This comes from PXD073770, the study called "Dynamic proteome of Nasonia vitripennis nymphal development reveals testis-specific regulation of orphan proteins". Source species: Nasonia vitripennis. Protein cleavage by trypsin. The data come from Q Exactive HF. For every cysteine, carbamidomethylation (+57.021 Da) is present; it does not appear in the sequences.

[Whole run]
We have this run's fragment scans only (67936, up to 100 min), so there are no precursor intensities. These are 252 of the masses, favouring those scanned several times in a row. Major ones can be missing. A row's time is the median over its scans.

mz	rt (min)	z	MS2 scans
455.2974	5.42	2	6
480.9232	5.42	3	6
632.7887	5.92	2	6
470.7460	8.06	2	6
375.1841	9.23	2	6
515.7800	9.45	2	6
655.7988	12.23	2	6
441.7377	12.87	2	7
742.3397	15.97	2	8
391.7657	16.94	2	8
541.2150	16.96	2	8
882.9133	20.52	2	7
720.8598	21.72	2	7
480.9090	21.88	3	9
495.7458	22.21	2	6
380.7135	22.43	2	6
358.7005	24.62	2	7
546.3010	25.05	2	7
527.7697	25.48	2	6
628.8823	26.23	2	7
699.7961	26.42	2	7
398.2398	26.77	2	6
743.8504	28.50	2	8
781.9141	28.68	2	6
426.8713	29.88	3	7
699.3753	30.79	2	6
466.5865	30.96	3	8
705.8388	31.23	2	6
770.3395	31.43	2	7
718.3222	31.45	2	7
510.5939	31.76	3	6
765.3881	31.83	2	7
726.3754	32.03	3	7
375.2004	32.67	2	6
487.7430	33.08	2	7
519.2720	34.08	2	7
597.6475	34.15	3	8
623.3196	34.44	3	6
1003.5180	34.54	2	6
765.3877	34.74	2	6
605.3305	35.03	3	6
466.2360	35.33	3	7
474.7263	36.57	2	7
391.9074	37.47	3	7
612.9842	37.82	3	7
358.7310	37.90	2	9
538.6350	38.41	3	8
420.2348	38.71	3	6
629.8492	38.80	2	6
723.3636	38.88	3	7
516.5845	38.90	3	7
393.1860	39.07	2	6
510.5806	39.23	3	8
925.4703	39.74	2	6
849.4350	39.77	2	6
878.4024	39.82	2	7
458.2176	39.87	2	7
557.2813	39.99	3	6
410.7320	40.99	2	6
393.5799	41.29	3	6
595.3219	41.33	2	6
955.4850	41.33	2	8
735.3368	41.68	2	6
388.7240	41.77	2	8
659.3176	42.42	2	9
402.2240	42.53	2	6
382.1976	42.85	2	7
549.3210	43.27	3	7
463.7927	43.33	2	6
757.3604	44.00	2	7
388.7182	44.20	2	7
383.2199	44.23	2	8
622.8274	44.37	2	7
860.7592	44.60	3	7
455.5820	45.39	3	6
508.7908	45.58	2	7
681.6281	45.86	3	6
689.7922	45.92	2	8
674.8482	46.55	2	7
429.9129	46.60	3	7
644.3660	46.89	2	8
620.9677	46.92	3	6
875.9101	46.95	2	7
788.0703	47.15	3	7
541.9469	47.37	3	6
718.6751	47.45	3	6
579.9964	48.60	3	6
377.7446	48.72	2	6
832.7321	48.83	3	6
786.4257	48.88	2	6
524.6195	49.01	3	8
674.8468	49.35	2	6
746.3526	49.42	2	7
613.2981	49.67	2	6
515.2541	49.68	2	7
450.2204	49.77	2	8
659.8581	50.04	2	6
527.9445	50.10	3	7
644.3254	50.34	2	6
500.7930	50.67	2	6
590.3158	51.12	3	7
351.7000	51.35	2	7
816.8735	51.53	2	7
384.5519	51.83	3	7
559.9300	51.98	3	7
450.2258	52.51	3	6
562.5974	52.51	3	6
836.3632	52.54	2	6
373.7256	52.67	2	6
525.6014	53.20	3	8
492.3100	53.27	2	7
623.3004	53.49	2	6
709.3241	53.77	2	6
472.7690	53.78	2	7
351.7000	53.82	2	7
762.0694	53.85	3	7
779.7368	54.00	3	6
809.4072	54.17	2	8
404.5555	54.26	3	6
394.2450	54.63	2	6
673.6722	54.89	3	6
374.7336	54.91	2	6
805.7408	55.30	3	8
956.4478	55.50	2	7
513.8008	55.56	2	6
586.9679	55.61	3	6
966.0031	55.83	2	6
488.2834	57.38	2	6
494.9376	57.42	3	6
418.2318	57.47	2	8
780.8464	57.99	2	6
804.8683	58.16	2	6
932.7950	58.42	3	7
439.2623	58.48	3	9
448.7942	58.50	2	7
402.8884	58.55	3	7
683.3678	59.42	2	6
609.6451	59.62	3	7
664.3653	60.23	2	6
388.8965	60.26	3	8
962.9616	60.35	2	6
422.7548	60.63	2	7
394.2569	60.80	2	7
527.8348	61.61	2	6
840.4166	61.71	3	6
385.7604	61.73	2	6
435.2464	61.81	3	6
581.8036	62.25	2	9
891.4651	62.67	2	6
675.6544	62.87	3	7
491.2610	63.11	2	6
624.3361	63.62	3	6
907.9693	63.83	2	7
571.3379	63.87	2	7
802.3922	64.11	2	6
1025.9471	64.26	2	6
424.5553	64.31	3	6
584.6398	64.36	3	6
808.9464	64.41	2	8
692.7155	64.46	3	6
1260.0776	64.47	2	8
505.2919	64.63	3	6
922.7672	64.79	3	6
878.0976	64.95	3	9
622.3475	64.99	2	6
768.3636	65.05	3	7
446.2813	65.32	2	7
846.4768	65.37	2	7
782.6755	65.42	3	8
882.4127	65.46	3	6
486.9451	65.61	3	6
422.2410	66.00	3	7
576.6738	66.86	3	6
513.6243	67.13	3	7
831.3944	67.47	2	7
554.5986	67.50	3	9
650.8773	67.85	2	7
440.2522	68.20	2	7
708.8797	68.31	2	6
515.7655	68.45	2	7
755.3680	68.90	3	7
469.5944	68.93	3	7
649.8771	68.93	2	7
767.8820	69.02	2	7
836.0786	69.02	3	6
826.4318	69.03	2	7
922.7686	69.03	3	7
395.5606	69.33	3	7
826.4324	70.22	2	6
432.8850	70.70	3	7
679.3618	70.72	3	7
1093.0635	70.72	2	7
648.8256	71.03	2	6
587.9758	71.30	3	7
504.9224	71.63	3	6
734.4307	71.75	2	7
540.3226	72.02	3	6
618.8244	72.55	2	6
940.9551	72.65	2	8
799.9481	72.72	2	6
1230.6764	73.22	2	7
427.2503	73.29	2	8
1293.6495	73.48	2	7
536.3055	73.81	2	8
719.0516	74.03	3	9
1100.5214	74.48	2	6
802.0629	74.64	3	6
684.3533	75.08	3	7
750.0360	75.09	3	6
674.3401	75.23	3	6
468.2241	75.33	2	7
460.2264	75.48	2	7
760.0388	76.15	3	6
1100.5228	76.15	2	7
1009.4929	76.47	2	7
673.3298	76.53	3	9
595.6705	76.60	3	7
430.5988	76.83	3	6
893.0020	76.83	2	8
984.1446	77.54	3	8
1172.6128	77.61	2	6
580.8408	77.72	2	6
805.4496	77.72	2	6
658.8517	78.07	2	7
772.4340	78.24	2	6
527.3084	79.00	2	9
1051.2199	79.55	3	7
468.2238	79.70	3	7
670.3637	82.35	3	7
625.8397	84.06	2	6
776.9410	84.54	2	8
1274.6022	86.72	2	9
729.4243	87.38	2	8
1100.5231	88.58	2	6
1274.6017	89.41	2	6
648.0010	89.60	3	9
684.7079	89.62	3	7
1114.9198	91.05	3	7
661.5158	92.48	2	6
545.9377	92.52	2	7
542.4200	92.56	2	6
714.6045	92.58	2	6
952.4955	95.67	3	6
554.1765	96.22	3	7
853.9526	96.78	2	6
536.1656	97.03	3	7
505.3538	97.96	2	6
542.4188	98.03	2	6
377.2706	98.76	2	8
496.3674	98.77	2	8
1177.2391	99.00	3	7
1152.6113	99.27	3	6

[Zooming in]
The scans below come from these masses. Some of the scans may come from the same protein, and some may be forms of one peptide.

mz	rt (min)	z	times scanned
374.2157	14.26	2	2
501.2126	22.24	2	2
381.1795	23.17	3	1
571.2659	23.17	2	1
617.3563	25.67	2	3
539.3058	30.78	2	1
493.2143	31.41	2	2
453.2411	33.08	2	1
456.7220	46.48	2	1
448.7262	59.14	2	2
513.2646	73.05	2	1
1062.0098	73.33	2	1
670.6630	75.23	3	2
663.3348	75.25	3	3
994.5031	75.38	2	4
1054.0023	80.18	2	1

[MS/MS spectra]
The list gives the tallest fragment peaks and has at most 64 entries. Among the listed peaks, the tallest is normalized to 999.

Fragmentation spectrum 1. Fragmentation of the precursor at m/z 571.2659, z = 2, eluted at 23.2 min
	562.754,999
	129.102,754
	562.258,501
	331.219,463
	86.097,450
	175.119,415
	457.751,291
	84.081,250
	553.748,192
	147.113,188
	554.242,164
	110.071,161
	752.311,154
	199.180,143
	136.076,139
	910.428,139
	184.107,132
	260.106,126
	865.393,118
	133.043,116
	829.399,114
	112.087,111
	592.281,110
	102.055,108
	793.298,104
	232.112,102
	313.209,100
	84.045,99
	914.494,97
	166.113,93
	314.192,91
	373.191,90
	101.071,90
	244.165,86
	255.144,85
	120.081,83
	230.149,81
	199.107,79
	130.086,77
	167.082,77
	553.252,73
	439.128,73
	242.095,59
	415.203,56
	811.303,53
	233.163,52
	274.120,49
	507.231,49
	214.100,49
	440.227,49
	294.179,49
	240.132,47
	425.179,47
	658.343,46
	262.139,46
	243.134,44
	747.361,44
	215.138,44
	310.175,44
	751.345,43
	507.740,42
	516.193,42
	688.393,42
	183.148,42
Peak identities: y1+ +R = 175.12, y2+ +R = 331.22, y7++ = 507.23, b2+ +QM = 260.11, b3+ +L = 373.19, b6+ +CYD = 811.30, y2-H2O+ = 313.21, y2-NH3+ = 314.19, y4-NH3+ = 592.28, y5-NH3+ = 752.31, y6-NH3+ = 865.39, b2-H2O+ = 242.10, b4-NH3+ = 516.19, b6-H2O+ = 793.30, a1+ = 101.07, a2+ = 232.11, precursor-H2O++ = 562.26, precursor-NH3++ = 562.75, int. LC = 274.12, int. CYD = 439.13, Q-NH3 immonium = 84.05, L/I immonium = 86.10, R-NH3 immonium = 112.09, C(cam) immonium = 133.04, Y immonium = 136.08
Leading candidate: QMLCYDRR
How sure: 0.99
Protein: Mitochondrial-processing peptidase subunit beta (100115333, A0A7M6UG10)

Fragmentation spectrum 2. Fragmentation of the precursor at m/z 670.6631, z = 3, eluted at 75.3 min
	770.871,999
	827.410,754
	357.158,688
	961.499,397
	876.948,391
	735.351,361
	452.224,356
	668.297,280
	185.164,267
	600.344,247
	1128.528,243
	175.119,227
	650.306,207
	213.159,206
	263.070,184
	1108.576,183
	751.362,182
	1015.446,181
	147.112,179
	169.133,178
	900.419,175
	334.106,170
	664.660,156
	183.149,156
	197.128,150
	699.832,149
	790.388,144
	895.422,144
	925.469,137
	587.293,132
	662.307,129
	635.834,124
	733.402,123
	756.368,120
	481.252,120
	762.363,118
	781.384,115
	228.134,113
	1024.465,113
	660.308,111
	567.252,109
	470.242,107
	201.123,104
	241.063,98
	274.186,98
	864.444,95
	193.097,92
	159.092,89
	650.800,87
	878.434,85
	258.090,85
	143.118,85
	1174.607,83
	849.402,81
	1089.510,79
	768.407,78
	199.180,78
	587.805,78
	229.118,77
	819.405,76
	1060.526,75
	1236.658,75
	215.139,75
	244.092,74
Peak identities: y1+ +R = 175.12, y3+ +YN = 452.22, y4+ +D = 567.25, y5+ +T = 668.30, y6+ +L = 781.38, y7+ +N = 895.42, y11++ = 650.31, y12++ +V = 699.83, y13++ +A = 735.35, y14++ +A = 770.87, y15++ +I = 827.41, y16++ +V = 876.95, y17++ +P = 925.47, b2+ +CP = 258.09, b3+ +V = 357.16, b4+ +I = 470.24, b8+ = 768.41, y14-NH3++ = 762.36, precursor-H2O+++ = 664.66, int. PV-CO = 169.13, int. VI-CO = 185.16, int. PV = 197.13, int. VI = 213.16, int. LT = 215.14, int. NL = 228.13
Leading candidate: CPVIAAVGPVENLTDYNR with a sodium ion in place of a proton (+21.982 Da); the site is not settled
How sure: 0.90
Protein: Mitochondrial-processing peptidase subunit beta (100115333, A0A7M6UG10)

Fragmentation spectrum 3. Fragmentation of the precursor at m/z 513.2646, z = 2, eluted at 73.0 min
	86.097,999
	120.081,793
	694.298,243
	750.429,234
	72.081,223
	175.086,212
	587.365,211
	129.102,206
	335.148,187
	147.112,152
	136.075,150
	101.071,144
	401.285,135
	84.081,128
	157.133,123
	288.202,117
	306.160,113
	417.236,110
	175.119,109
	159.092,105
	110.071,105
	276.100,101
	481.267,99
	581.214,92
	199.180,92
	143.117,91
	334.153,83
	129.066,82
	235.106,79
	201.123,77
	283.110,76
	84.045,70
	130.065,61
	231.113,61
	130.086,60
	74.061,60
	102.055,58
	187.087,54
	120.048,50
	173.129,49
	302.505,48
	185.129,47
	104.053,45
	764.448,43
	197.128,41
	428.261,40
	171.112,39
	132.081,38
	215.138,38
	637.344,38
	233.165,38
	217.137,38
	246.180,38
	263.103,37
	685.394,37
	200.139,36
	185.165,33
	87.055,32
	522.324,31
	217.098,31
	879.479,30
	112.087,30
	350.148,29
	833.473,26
Peak identities: y2+ +RL = 288.20, y3+ +L = 401.29, y4+ +W = 587.37, y5+ +Y = 750.43, b2+ +GA = 129.07, b3+ +M[+15.9949] = 276.10, a2+ = 101.07, precursor-CH4SO++ = 481.27, L/I immonium = 86.10, M immonium = 104.05, R-NH3 immonium = 112.09, Y immonium = 136.08, W immonium = 159.09
Leading candidate: GAM[+15.9949]YWLRL
How sure: 0.99
Protein: Mitochondrial-processing peptidase subunit beta (100115333, A0A7M6UG10)

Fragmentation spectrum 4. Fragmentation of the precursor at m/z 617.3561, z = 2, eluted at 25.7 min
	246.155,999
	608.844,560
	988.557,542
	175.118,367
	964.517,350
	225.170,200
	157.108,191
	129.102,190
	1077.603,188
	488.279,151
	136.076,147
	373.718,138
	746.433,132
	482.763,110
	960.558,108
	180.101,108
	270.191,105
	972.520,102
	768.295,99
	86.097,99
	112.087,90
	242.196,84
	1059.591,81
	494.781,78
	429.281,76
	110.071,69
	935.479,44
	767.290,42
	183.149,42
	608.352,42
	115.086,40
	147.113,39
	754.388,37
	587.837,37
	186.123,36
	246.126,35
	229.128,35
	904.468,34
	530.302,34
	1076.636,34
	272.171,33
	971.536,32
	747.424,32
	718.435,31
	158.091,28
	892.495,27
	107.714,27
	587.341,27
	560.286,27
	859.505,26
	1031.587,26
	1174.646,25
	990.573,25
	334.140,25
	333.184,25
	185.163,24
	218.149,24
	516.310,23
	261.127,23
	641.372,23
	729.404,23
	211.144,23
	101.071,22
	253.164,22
Peak identities: y1+ +R = 175.12, y2+ +A = 246.16, y4+ +IE = 488.28, y6+ +HE = 754.39, y8+ +PL = 964.52, y8++ = 482.76, y9+ +I = 1077.60, b2+ +RI = 270.19, b6+ = 746.43, b6++ = 373.72, b7+ +I = 859.51, b8+ +E = 988.56, b8++ = 494.78, b9+ +A = 1059.59, b9++ = 530.30, y1-H2O+ = 157.11, y1-NH3+ = 158.09, y2-NH3+ = 229.13, b2-NH3+ = 253.16, b6-NH3+ = 729.40, b8-NH3+ = 971.54, a2+ = 242.20, a6+ = 718.44, a8+ = 960.56, precursor-H2O++ = 608.35, precursor-NH3++ = 608.84, int. IP-CO = 183.15, int. IP = 211.14, L/I immonium = 86.10, H immonium = 110.07, R-NH3 immonium = 112.09
Leading candidate: RIPLHEIEAR
How sure: 0.99
Protein: Mitochondrial-processing peptidase subunit beta (100115333, A0A7M6UG10)

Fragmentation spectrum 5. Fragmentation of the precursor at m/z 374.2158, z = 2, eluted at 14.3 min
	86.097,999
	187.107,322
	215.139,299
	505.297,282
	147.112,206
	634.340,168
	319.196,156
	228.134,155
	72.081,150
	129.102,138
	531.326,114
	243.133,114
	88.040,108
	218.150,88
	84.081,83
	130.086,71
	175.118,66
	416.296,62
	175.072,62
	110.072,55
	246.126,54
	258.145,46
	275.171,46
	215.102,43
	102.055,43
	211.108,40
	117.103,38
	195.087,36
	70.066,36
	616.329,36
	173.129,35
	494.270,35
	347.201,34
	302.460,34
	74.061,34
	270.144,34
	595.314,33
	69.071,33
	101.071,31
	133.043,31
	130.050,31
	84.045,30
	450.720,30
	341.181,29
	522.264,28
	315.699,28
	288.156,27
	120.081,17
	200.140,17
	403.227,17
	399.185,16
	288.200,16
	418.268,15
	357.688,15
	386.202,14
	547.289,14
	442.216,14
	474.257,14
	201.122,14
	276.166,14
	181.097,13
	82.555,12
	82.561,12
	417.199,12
Peak identities: y1+ +K = 147.11, y2+ +A = 218.15, y3+ +T = 319.20, y4+ +V = 418.27, y5+ +S = 505.30, y6+ +E = 634.34, b2+ +IE = 243.13, y1-H2O+ = 129.10, y1-NH3+ = 130.09, y2-H2O+ = 200.14, y2-NH3+ = 201.12, y6-H2O+ = 616.33, a2+ = 215.14, int. SV = 187.11, int. SVT-H2O = 270.14, int. SVT = 288.16, int. ESVT = 417.20, V immonium = 72.08, T immonium = 74.06, E-H2O immonium = 84.05, K-NH3 immonium = 84.08, L/I immonium = 86.10, E immonium = 102.06
Leading candidate: IESVTAK
How sure: 0.99
Protein: Mitochondrial-processing peptidase subunit beta (100115333, A0A7M6UG10)

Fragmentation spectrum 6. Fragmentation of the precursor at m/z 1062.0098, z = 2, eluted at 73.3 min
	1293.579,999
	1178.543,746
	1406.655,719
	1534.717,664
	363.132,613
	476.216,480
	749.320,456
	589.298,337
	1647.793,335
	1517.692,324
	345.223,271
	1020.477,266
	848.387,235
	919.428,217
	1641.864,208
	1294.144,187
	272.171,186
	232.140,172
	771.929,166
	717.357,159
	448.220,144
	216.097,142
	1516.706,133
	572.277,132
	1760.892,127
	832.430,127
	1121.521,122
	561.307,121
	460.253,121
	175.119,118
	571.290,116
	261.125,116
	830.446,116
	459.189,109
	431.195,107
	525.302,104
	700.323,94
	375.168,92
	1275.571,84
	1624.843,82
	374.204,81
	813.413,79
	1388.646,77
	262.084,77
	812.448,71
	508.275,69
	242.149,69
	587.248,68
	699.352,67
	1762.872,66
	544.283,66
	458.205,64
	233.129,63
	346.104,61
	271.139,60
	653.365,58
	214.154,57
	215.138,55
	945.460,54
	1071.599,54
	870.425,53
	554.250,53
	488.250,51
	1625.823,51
Peak identities: y1+ +R = 175.12, y2+ +G = 232.14, y3+ +I = 345.22, y4+ +D = 460.25, y6+ +CE = 749.32, y7+ +V = 848.39, y8+ +A = 919.43, y9+ +T = 1020.48, y10+ +T = 1121.52, y11+ +G = 1178.54, y12+ +D = 1293.58, y13+ +L = 1406.66, y15+ +LQ = 1647.79, y16+ +L = 1760.89, b2+ +TN = 216.10, b3+ +M[+15.9949] = 363.13, b4+ +L = 476.22, b5+ +L = 589.30, b6+ +Q = 717.36, b7+ +L = 830.45, b8+ +D = 945.46, b14+ = 1534.72, y12-H2O+ = 1275.57, y13-H2O+ = 1388.65, b3-NH3+ = 346.10, b4-H2O+ = 458.21, b4-NH3+ = 459.19, b5-CH4SO+ = 525.30, b5-H2O+ = 571.29, b5-NH3+ = 572.28, b6-H2O+ = 699.35, b7-NH3+ = 813.41, b14-H2O+ = 1516.71, b14-NH3+ = 1517.69, a4+ = 448.22, a5+ = 561.31, int. LQ-CO = 214.15, int. M[+15.9949]L-CO = 233.13, int. LQ = 242.15, int. M[+15.9949]L = 261.13, int. NM[+15.9949] = 262.08, int. NM[+15.9949]L = 375.17, int. NM[+15.9949]LL = 488.25
Leading candidate: TNM[+15.9949]LLQLDGTTAVCEDIGR
How sure: 0.99
Protein: Mitochondrial-processing peptidase subunit beta (100115333, A0A7M6UG10)

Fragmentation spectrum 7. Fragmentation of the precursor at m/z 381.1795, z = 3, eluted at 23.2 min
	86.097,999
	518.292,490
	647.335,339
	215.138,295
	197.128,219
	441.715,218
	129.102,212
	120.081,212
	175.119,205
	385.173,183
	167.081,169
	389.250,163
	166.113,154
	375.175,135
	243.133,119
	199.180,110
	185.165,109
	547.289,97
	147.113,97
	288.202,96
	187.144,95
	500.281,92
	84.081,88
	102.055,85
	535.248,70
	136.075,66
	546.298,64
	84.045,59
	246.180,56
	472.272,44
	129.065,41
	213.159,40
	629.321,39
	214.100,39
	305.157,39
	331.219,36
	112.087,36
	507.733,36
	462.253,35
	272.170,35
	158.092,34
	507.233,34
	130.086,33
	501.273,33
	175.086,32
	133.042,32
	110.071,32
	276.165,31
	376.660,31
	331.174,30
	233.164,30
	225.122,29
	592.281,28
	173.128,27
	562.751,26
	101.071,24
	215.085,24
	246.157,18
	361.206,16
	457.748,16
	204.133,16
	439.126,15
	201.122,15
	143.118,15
Same neutral mass as scan 1, in a different charge state and at about the same time. Recurring here: scan 1's y1+, y2+ and y7++.
Peak identities: y1+ +R = 175.12, y2+ +R = 331.22, y2++ = 166.11, y4++ +YD = 305.16, y5++ +C = 385.17, y6++ +L = 441.72, y7++ +M = 507.23, y1-NH3+ = 158.09, y4-NH3+ = 592.28, y5-NH3++ = 376.66, a1+ = 101.07, precursor-H2O+++ = 375.18, int. CYD = 439.13, Q-NH3 immonium = 84.05, L/I immonium = 86.10, R-NH3 immonium = 112.09, C(cam) immonium = 133.04, Y immonium = 136.08, y7++ isotope = 507.73
Leading candidate: QMLCYDRR
How sure: 0.99
Protein: Mitochondrial-processing peptidase subunit beta (100115333, A0A7M6UG10)

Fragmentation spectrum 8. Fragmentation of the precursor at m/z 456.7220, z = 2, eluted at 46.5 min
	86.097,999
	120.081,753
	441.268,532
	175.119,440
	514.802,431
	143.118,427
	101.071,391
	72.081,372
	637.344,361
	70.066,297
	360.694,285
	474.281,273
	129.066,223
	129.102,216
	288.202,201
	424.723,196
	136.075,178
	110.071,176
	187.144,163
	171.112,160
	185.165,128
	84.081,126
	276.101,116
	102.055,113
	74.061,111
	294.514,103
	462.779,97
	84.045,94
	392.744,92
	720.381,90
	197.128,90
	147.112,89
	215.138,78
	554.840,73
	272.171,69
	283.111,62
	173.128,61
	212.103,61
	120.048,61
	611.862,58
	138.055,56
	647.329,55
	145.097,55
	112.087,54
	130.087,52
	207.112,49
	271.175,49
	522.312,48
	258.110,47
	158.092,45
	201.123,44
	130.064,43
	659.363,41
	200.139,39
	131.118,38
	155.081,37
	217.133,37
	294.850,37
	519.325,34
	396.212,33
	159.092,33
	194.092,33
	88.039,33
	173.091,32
Against scan 3, this peptide measures about 113.09 Da lighter. Shared peaks include that scan's b2+ and b3+. Shifted by that mass: that scan's y2+ to 175.12 (y1+ here), y3+ to 288.20 (y2+ here), y4+ to 474.28 (y3+ here), y5+ to 637.34 (y4+ here).
Peak identities: y1+ +R = 175.12, y2+ +L = 288.20, y3+ +W = 474.28, y4+ +Y = 637.34, b2+ +GA = 129.07, b3+ +M[+15.9949] = 276.10, y1-NH3+ = 158.09, y2-NH3+ = 271.18, y5-CH4SO+ = 720.38, b3-CH4SO+ = 212.10, a2+ = 101.07, precursor-CH4SO++ = 424.72, L/I immonium = 86.10, R-NH3 immonium = 112.09, Y immonium = 136.08, W immonium = 159.09
Leading candidate: GAM[+15.9949]YWLR
How sure: 0.99
Protein: Mitochondrial-processing peptidase subunit beta (100115333, A0A7M6UG10)

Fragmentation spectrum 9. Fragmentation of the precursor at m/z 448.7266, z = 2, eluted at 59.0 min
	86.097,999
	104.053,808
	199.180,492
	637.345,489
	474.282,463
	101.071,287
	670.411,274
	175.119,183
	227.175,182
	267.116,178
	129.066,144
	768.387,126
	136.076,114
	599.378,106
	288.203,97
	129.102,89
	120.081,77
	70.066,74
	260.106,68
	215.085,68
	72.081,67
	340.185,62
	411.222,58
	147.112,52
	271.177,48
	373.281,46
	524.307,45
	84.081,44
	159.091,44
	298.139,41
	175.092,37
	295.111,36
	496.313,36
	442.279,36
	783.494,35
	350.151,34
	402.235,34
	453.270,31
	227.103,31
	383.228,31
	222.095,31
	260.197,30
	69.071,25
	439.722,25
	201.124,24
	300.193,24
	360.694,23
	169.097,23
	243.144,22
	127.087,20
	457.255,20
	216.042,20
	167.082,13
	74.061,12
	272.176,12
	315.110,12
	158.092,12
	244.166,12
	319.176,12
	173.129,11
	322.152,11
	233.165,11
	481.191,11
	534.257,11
Compared with scan 8, the neutral mass is about 15.99 Da lighter. The peaks in common include that scan's b2+, y1+, y2+, y3+ and y4+. Shifted by that mass: scan 8's b3+ to 260.11.
Peak identities: y1+ +R = 175.12, y2+ +L = 288.20, y3+ +W = 474.28, y4+ +Y = 637.35, y4++ = 319.18, y5+ +M = 768.39, b2+ +GA = 129.07, b3+ +M = 260.11, y1-NH3+ = 158.09, y2-NH3+ = 271.18, y3-NH3+ = 457.26, a2+ = 101.07, precursor-H2O++ = 439.72, int. MY-CO = 267.12, int. MY = 295.11, int. YW-CO = 322.15, int. YW = 350.15, int. MYW = 481.19, L/I immonium = 86.10, M immonium = 104.05, Y immonium = 136.08, W immonium = 159.09
Leading candidate: GAMYWLR
How sure: 0.99
Protein: Mitochondrial-processing peptidase subunit beta (100115333, A0A7M6UG10)
Apparently also in the isolation window: IIAPELLK, charge 2, m/z 448.79; its peaks: y1+ = 147.11, b2+ = 227.18, y2+ = 260.20, y3+ = 373.28, b5+ = 524.31, y5+ = 599.38, y6+ = 670.41, y7+ = 783.49

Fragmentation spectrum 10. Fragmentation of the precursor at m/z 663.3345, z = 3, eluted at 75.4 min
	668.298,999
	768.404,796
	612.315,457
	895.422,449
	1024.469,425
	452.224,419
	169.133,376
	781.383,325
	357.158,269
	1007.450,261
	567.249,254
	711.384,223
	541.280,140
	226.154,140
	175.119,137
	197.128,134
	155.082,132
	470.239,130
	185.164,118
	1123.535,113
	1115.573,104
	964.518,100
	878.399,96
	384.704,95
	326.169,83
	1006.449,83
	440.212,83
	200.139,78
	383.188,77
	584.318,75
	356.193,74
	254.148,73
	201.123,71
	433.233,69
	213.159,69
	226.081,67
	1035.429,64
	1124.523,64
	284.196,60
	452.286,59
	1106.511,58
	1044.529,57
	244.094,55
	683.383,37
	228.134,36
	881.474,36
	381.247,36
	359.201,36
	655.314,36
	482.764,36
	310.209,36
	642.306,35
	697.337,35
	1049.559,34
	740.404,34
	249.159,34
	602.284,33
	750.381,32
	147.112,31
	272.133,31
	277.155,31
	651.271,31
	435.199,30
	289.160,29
Compared with scan 2, this peptide measures about 21.99 Da lighter. The peaks in common include that scan's b4+, b8+, y1+, y3+, y4+, y5+, y6+ and y7+.
Peak identities: y1+ +R = 175.12, y2+ +N = 289.16, y3+ +Y = 452.22, y4+ +D = 567.25, y5+ +T = 668.30, y6+ +L = 781.38, y7+ +N = 895.42, y8+ +E = 1024.47, y9+ +V = 1123.54, b3+ +CPV = 357.16, b4+ +I = 470.24, b5+ +A = 541.28, b6+ +A = 612.32, b7+ +V = 711.38, b8+ +G = 768.40, b10+ +PV = 964.52, y2-NH3+ = 272.13, y3-NH3+ = 435.20, y5-NH3+ = 651.27, y7-NH3+ = 878.40, y8-H2O+ = 1006.45, y8-NH3+ = 1007.45, y9-NH3+ = 1106.51, y10-NH3++ = 602.28, a6+ = 584.32, int. GP = 155.08, int. PV-CO = 169.13, int. VI-CO = 185.16, int. PV = 197.13, int. NL-CO = 200.14, int. VI = 213.16, int. EN-H2O = 226.08, int. NL = 228.13, int. EN = 244.09, int. VGP = 254.15, int. VIA = 284.20, int. PVI = 310.21, int. PVE = 326.17, int. PVIA = 381.25, int. GPVE = 383.19, int. PVEN = 440.21, int. PVIAA = 452.29
Leading candidate: CPVIAAVGPVENLTDYNR
How sure: 0.98
Protein: Mitochondrial-processing peptidase subunit beta (100115333, A0A7M6UG10)

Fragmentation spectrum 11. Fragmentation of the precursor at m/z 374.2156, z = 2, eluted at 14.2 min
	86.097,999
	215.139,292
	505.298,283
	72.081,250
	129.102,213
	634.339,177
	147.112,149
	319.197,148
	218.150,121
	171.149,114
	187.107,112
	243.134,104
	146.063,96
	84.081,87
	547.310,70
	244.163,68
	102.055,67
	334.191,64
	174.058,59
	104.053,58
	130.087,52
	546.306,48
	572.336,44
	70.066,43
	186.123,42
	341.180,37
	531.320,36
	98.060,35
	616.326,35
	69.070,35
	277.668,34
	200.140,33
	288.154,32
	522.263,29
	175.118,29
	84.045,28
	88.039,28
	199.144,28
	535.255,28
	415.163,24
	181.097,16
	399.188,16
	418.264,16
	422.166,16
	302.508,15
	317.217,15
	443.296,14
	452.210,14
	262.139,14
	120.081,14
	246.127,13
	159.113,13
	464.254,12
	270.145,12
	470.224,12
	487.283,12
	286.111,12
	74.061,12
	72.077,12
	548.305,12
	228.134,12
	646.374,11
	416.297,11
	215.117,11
The same precursor as scan 5 and at about the same time. Shared peaks include that scan's b2+, y1+, y2+, y3+, y4+, y5+ and y6+.
Peak identities: y1+ +K = 147.11, y2+ +A = 218.15, y3+ +T = 319.20, y4+ +V = 418.26, y5+ +S = 505.30, y6+ +E = 634.34, b2+ +IE = 243.13, y1-H2O+ = 129.10, y1-NH3+ = 130.09, y2-H2O+ = 200.14, y5-H2O+ = 487.28, y6-H2O+ = 616.33, a2+ = 215.14, int. SV-CO = 159.11, int. SV = 187.11, int. SVT-H2O = 270.15, int. SVT = 288.15, V immonium = 72.08, T immonium = 74.06, E-H2O immonium = 84.05, K-NH3 immonium = 84.08, L/I immonium = 86.10, E immonium = 102.06
Leading candidate: IESVTAK
How sure: 0.99
Protein: Mitochondrial-processing peptidase subunit beta (100115333, A0A7M6UG10)

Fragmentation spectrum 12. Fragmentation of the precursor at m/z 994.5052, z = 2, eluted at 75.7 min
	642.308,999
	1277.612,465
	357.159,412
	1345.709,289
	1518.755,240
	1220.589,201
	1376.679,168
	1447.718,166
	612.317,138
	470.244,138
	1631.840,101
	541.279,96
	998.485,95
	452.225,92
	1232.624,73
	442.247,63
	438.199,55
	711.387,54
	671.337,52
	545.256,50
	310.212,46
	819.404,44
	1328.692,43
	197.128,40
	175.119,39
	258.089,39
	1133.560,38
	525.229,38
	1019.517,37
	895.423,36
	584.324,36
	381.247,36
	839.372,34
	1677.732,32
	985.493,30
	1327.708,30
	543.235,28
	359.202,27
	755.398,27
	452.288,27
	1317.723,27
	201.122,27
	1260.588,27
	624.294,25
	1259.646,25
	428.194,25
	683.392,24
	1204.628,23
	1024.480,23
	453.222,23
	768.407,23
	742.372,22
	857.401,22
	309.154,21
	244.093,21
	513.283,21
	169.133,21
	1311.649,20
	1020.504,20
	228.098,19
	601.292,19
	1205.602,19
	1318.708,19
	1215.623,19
The same neutral mass as scan 10, in a different charge state and at about the same time. Recurring here: that scan's b4+, b5+, b6+, b7+, b8+, y1+, y3+ and y7+.
Peak identities: y1+ +R = 175.12, y3+ +YN = 452.23, y7+ = 895.42, y10+ +PVE = 1220.59, y11+ +G = 1277.61, y12+ +V = 1376.68, y13+ +A = 1447.72, y14+ +A = 1518.76, y15+ +I = 1631.84, b2+ +CP = 258.09, b3+ +V = 357.16, b4+ +I = 470.24, b5+ +A = 541.28, b6+ +A = 612.32, b7+ +V = 711.39, b8+ +G = 768.41, y11-NH3+ = 1260.59, a4+ = 442.25, a5+ = 513.28, a6+ = 584.32, a7+ = 683.39, precursor-H2O++ = 985.49, int. PV-CO = 169.13, int. PV = 197.13, int. EN = 244.09, int. PVI = 310.21, int. PVIA = 381.25, int. PVIAA = 452.29
Leading candidate: CPVIAAVGPVENLTDYNR
How sure: 0.90
Protein: Mitochondrial-processing peptidase subunit beta (100115333, A0A7M6UG10)

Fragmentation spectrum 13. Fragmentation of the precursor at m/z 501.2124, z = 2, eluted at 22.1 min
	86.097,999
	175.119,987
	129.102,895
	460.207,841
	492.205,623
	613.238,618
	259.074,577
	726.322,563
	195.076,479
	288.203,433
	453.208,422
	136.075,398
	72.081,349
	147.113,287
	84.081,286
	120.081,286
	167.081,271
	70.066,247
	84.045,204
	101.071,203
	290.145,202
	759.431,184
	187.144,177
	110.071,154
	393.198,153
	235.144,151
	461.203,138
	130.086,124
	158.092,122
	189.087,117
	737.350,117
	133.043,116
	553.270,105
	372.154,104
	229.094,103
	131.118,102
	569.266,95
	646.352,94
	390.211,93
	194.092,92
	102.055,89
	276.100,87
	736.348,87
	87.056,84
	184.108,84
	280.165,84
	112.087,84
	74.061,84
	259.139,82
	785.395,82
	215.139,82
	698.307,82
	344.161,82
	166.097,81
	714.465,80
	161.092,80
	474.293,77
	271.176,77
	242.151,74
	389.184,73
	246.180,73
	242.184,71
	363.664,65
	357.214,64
Peak identities: y1+ +R = 175.12, y2+ +D = 290.15, y3+ +Y = 453.21, y4+ +C = 613.24, y5+ +L = 726.32, y5++ = 363.66, b2+ +QM[+15.9949] = 276.10, b3+ +L = 389.18, y1-NH3+ = 158.09, b2-NH3+ = 259.07, b3-NH3+ = 372.15, a1+ = 101.07, precursor-H2O++ = 492.21, Q-NH3 immonium = 84.05, L/I immonium = 86.10, R-NH3 immonium = 112.09, C(cam) immonium = 133.04, Y immonium = 136.08
Leading candidate: QM[+15.9949]LCYDR
How sure: 0.99
Protein: Mitochondrial-processing peptidase subunit beta (100115333, A0A7M6UG10)

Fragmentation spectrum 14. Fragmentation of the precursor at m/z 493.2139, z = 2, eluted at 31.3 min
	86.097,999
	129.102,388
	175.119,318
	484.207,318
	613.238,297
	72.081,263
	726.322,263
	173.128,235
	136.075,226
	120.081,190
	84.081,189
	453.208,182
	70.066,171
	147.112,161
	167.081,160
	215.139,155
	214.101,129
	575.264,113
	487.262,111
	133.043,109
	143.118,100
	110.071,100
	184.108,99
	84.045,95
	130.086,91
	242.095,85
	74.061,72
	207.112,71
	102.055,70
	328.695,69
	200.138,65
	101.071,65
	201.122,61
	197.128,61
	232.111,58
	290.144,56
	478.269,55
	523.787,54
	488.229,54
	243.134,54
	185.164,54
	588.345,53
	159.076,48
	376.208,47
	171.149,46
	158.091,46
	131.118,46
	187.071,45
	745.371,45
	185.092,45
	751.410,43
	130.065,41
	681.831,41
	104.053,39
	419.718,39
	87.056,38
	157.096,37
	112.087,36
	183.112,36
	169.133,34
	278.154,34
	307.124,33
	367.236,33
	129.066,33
Against scan 13, this peptide measures about 16.00 Da lighter. The peaks in common include that scan's y1+, y2+, y3+, y4+ and y5+.
Peak identities: y1+ +R = 175.12, y2+ +D = 290.14, y3+ +Y = 453.21, y4+ +C = 613.24, y4++ = 307.12, y5+ +L = 726.32, y1-NH3+ = 158.09, b2-H2O+ = 242.10, a1+ = 101.07, a2+ = 232.11, precursor-H2O++ = 484.21, Q-NH3 immonium = 84.05, L/I immonium = 86.10, M immonium = 104.05, R-NH3 immonium = 112.09, C(cam) immonium = 133.04, Y immonium = 136.08
Leading candidate: QMLCYDR
How sure: 0.99
Protein: Mitochondrial-processing peptidase subunit beta (100115333, A0A7M6UG10)

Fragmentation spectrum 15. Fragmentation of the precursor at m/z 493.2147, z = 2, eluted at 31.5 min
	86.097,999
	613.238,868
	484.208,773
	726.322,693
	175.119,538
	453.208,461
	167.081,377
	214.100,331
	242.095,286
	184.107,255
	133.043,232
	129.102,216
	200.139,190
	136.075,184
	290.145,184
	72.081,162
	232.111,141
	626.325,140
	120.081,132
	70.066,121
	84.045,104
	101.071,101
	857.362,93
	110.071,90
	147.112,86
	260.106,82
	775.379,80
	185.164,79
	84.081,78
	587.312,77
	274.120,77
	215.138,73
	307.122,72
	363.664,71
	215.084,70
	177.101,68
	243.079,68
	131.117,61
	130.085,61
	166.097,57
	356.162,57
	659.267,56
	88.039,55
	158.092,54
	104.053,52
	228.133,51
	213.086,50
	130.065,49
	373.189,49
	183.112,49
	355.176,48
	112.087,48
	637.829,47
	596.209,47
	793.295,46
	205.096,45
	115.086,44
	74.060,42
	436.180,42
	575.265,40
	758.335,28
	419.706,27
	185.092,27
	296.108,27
Same precursor as scan 14 and at about the same time. The peaks in common include that scan's y1+, y2+, y3+, y4+, y4++ and y5+.
Peak identities: y1+ +R = 175.12, y2+ +D = 290.15, y3+ +Y = 453.21, y4+ +C = 613.24, y4++ = 307.12, y5+ +L = 726.32, y5++ = 363.66, y6+ +M = 857.36, b2+ +QM = 260.11, b3+ +L = 373.19, y1-NH3+ = 158.09, y3-NH3+ = 436.18, y4-NH3+ = 596.21, b2-H2O+ = 242.10, b2-NH3+ = 243.08, b3-H2O+ = 355.18, b3-NH3+ = 356.16, b6-H2O+ = 793.30, a1+ = 101.07, a2+ = 232.11, precursor-H2O++ = 484.21, int. LC = 274.12, Q-NH3 immonium = 84.05, L/I immonium = 86.10, D immonium = 88.04, M immonium = 104.05, R-NH3 immonium = 112.09, C(cam) immonium = 133.04, Y immonium = 136.08
Leading candidate: QMLCYDR
How sure: 0.99
Protein: Mitochondrial-processing peptidase subunit beta (100115333, A0A7M6UG10)

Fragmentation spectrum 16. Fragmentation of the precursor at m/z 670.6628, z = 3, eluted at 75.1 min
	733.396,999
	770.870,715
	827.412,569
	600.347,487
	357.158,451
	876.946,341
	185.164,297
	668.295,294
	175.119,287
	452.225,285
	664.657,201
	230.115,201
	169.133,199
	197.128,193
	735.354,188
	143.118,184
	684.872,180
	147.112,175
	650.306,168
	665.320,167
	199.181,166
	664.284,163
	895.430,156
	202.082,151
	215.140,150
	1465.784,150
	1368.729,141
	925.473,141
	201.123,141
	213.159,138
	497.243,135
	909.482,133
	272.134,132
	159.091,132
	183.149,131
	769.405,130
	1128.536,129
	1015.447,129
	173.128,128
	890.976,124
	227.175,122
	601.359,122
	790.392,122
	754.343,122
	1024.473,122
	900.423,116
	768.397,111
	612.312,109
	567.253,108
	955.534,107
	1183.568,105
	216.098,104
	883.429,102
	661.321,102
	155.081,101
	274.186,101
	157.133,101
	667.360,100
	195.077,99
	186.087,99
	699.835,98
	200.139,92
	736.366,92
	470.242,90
Same neutral mass and time as scan 2, whose y7+, y11++, y12++, y13++, y14++, y15++, y16++ and y17++ are here too. So this is probably the same peptide, though this scan can't settle it alone.
Peak identities: none
Leading candidate: not identified

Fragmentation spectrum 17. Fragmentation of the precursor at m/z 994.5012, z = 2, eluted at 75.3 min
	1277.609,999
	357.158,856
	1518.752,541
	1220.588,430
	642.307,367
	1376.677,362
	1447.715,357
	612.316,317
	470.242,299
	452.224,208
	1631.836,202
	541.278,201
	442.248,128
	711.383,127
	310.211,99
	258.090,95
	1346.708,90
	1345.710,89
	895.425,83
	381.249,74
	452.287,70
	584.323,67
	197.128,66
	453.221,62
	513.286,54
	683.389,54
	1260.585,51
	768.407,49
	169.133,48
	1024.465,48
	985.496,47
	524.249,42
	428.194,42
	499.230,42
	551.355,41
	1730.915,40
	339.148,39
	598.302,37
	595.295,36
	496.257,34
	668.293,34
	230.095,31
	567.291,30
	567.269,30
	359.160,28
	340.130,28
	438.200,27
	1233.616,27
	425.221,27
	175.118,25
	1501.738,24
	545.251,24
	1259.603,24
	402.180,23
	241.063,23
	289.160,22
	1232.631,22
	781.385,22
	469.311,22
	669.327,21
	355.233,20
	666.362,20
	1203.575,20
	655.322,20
The same neutral mass as scan 10, in a different charge state and at about the same time. The peaks in common include that scan's b8+, y1+, y2+, y3+, y5+, y6+, y7+ and y8+.
Peak identities: y1+ +R = 175.12, y2+ +N = 289.16, y3+ +Y = 452.22, y5+ +TD = 668.29, y6+ +L = 781.39, y7+ +N = 895.43, y8+ +E = 1024.47, y10+ +PV = 1220.59, y11+ +G = 1277.61, y12+ +V = 1376.68, y13+ +A = 1447.72, y14+ +A = 1518.75, y15+ +I = 1631.84, y16+ +V = 1730.92, b2+ +CP = 258.09, b3+ +V = 357.16, b4+ +I = 470.24, b5+ +A = 541.28, b6+ +A = 612.32, b7+ +V = 711.38, b8+ +G = 768.41, y11-H2O+ = 1259.60, y11-NH3+ = 1260.59, y14-NH3+ = 1501.74, b3-H2O+ = 339.15, a2+ = 230.10, a4+ = 442.25, a5+ = 513.29, a6+ = 584.32, a7+ = 683.39, precursor-H2O++ = 985.50, int. PV-CO = 169.13, int. PV = 197.13, int. PVI = 310.21, int. VIAA = 355.23, int. PVIA = 381.25, int. PVIAA = 452.29, int. PVIAAV = 551.36
Leading candidate: CPVIAAVGPVENLTDYNR
How sure: 0.99
Protein: Mitochondrial-processing peptidase subunit beta (100115333, A0A7M6UG10)
Apparently also in the isolation window: KGETNAAFSINVIPPNESV, charge 2, m/z 994.01; its peaks: y5+ = 545.25, y6+ = 642.31, b12+ = 1232.63, b13+ = 1345.71

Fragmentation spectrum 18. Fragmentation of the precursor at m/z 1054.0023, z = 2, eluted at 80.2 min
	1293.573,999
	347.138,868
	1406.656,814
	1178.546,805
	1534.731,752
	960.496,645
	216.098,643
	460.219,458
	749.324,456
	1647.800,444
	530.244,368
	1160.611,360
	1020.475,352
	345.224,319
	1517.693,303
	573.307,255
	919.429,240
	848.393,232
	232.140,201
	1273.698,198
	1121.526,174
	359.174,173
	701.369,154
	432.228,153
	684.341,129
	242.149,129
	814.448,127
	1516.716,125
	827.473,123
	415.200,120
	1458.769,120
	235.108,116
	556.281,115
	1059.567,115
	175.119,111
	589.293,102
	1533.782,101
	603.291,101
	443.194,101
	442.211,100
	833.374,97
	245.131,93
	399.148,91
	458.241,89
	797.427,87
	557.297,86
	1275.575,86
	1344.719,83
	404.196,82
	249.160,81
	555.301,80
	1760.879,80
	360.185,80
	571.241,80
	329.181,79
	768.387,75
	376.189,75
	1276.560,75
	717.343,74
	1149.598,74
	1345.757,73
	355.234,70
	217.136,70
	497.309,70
Relative to scan 6, the neutral mass is about 16.01 Da lighter. Recurring here: that scan's y7+, y8+, y9+, y10+, y11+, y12+, y13+ and y16+. Shifted by that mass: scan 6's b7+ to 814.45.
Peak identities: y1+ +R = 175.12, y2+ +G = 232.14, y3+ +I = 345.22, y5+ +ED = 589.29, y6+ +C = 749.32, y7+ +V = 848.39, y8+ +A = 919.43, y9+ +T = 1020.48, y10+ +T = 1121.53, y11+ +G = 1178.55, y12+ +D = 1293.57, y13+ +L = 1406.66, y16+ +LLQ = 1760.88, b2+ +TN = 216.10, b3+ +M = 347.14, b4+ +L = 460.22, b5+ +L = 573.31, b6+ +Q = 701.37, b7+ +L = 814.45, y14-H2O+ = 1516.72, y14-NH3+ = 1517.69, b4-H2O+ = 442.21, b4-NH3+ = 443.19, b5-H2O+ = 555.30, b5-NH3+ = 556.28, b6-NH3+ = 684.34, b7-NH3+ = 797.43, a4+ = 432.23, int. ML-CO = 217.14, int. LQ = 242.15, int. ML = 245.13, int. LLQ = 355.23, int. NML = 359.17
Leading candidate: TNMLLQLDGTTAVCEDIGR
How sure: 0.90
Protein: Mitochondrial-processing peptidase subunit beta (100115333, A0A7M6UG10)

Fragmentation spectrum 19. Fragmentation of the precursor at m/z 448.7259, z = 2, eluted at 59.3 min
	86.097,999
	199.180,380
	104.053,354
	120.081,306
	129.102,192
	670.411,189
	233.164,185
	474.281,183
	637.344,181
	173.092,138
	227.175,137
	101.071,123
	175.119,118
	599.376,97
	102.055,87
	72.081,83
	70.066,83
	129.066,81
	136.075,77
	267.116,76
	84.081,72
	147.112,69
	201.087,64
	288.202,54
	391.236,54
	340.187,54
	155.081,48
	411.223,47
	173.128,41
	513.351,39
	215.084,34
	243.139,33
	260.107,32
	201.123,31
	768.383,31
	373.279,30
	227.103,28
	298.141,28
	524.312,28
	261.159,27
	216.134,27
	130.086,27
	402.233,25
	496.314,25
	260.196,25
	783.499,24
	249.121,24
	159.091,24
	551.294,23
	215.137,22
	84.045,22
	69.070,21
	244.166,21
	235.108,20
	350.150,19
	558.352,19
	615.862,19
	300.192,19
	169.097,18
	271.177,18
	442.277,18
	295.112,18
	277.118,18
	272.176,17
The same precursor as scan 9 and at about the same time. Recurring here: scan 9's b2+, b3+, y1+, y2+, y3+, y4+ and y5+.
Peak identities: y1+ +R = 175.12, y2+ +L = 288.20, y3+ +W = 474.28, y4+ +Y = 637.34, y5+ +M = 768.38, b2+ +GA = 129.07, b3+ +M = 260.11, y2-NH3+ = 271.18, a2+ = 101.07, int. MY-CO = 267.12, int. MY = 295.11, int. YW = 350.15, L/I immonium = 86.10, M immonium = 104.05, Y immonium = 136.08, W immonium = 159.09
Leading candidate: GAMYWLR
How sure: 0.99
Protein: Mitochondrial-processing peptidase subunit beta (100115333, A0A7M6UG10)
Apparently also in the isolation window: IIAPELLK, charge 2, m/z 448.79; its peaks: y1+ = 147.11, b2+ = 227.18, y2+ = 260.20, y3+ = 373.28, y5+ = 599.38, y6+ = 670.41, y7+ = 783.50

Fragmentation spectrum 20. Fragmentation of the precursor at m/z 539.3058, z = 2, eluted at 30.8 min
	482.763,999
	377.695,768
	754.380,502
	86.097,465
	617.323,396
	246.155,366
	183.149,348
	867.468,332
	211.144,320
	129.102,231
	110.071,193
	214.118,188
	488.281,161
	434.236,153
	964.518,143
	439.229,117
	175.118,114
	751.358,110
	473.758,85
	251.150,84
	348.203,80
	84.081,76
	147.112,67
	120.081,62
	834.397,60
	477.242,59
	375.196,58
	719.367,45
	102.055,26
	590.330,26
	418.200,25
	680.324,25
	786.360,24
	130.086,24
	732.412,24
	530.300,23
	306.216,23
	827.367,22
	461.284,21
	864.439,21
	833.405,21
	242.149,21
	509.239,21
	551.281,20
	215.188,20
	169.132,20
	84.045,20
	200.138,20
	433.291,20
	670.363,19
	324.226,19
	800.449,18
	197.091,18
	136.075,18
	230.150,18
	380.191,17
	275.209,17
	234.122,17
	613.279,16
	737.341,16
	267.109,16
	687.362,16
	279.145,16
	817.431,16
Against scan 4, the neutral mass is about 156.10 Da lighter. Recurring here: scan 4's y1+, y2+, y4+, y6+, y8+ and y8++. Shifted by that mass: scan 4's b6+ to 590.33 (b5+ here).
Peak identities: y1+ +R = 175.12, y2+ +A = 246.16, y3+ +E = 375.20, y4+ +I = 488.28, y5+ +E = 617.32, y6+ +H = 754.38, y6++ = 377.70, y7+ +L = 867.47, y7++ = 434.24, y8+ +P = 964.52, y8++ = 482.76, b2+ +IP = 211.14, b3+ +L = 324.23, b4+ +H = 461.28, b5+ +E = 590.33, y8-H2O++ = 473.76, b3-H2O+ = 306.22, a2+ = 183.15, a4+ = 433.29, precursor-H2O++ = 530.30, int. LH = 251.15, int. HE = 267.11, int. PLH = 348.20, int. LHE = 380.19, int. PLHE = 477.24, int. PLHEIE = 719.37, E-H2O immonium = 84.05, L/I immonium = 86.10, E immonium = 102.06, H immonium = 110.07
Leading candidate: IPLHEIEAR
How sure: 0.99
Protein: Mitochondrial-processing peptidase subunit beta (100115333, A0A7M6UG10)

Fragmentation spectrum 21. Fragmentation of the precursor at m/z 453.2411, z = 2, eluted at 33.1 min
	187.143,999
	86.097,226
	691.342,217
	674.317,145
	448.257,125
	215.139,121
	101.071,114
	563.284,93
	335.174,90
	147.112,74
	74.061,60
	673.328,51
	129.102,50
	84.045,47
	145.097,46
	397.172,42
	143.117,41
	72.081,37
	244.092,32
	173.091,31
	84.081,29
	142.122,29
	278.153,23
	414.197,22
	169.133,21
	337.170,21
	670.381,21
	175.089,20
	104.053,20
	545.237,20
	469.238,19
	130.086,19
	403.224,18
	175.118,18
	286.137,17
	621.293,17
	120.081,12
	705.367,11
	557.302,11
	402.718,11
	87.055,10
Peak identities: y1+ +K = 147.11, y2+ +M = 278.15, y3+ +G = 335.17, y4+ +I = 448.26, y5+ +D = 563.28, y6+ +Q = 691.34, y7++ +I = 402.72, b2+ +TI = 215.14, y1-H2O+ = 129.10, y1-NH3+ = 130.09, y6-H2O+ = 673.33, y6-NH3+ = 674.32, y6-H2O++ = 337.17, a1+ = 74.06, a2+ = 187.14, int. QD = 244.09, int. DIG = 286.14, int. QDIG = 414.20, Q-NH3 immonium = 84.05, K-NH3 immonium = 84.08, L/I immonium = 86.10, Q immonium = 101.07, M immonium = 104.05
Leading candidate: TIQDIGMK
How sure: 0.99
Protein: Mitochondrial-processing peptidase subunit beta (100115333, A0A7M6UG10)

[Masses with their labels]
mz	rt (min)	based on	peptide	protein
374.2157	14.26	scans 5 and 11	IESVTAK	Mitochondrial-processing peptidase subunit beta (A0A7M6UG10)
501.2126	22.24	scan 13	QM[+15.9949]LCYDR	Mitochondrial-processing peptidase subunit beta (A0A7M6UG10)
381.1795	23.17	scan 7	QMLCYDRR	Mitochondrial-processing peptidase subunit beta (A0A7M6UG10)
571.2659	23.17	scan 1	QMLCYDRR	Mitochondrial-processing peptidase subunit beta (A0A7M6UG10)
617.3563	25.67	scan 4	RIPLHEIEAR	Mitochondrial-processing peptidase subunit beta (A0A7M6UG10)
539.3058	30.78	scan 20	IPLHEIEAR	Mitochondrial-processing peptidase subunit beta (A0A7M6UG10)
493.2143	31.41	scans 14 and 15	QMLCYDR	Mitochondrial-processing peptidase subunit beta (A0A7M6UG10)
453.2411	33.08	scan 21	TIQDIGMK	Mitochondrial-processing peptidase subunit beta (A0A7M6UG10)
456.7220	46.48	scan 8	GAM[+15.9949]YWLR	Mitochondrial-processing peptidase subunit beta (A0A7M6UG10)
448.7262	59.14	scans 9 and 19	GAMYWLR	Mitochondrial-processing peptidase subunit beta (A0A7M6UG10)
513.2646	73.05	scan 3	GAM[+15.9949]YWLRL	Mitochondrial-processing peptidase subunit beta (A0A7M6UG10)
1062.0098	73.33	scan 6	TNM[+15.9949]LLQLDGTTAVCEDIGR	Mitochondrial-processing peptidase subunit beta (A0A7M6UG10)
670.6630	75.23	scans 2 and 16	CPVIAAVGPVENLTDYNR with a sodium ion in place of a proton (+21.982 Da); the site is not settled	Mitochondrial-processing peptidase subunit beta (A0A7M6UG10)
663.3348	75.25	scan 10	CPVIAAVGPVENLTDYNR	Mitochondrial-processing peptidase subunit beta (A0A7M6UG10)
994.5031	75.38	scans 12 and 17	CPVIAAVGPVENLTDYNR	Mitochondrial-processing peptidase subunit beta (A0A7M6UG10)
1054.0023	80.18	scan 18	TNMLLQLDGTTAVCEDIGR	Mitochondrial-processing peptidase subunit beta (A0A7M6UG10)

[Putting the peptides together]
- Scans 1, 2, 3, 4, 5, 6, 7, 8, 9, 10, 11, 12, 13, 14, 15, 17, 18, 19, 20 and 21: 10 peptides of Mitochondrial-processing peptidase subunit beta (100115333, A0A7M6UG10). These scans cover residues 394-444, 450-467 and 470-477 of its 477 residues.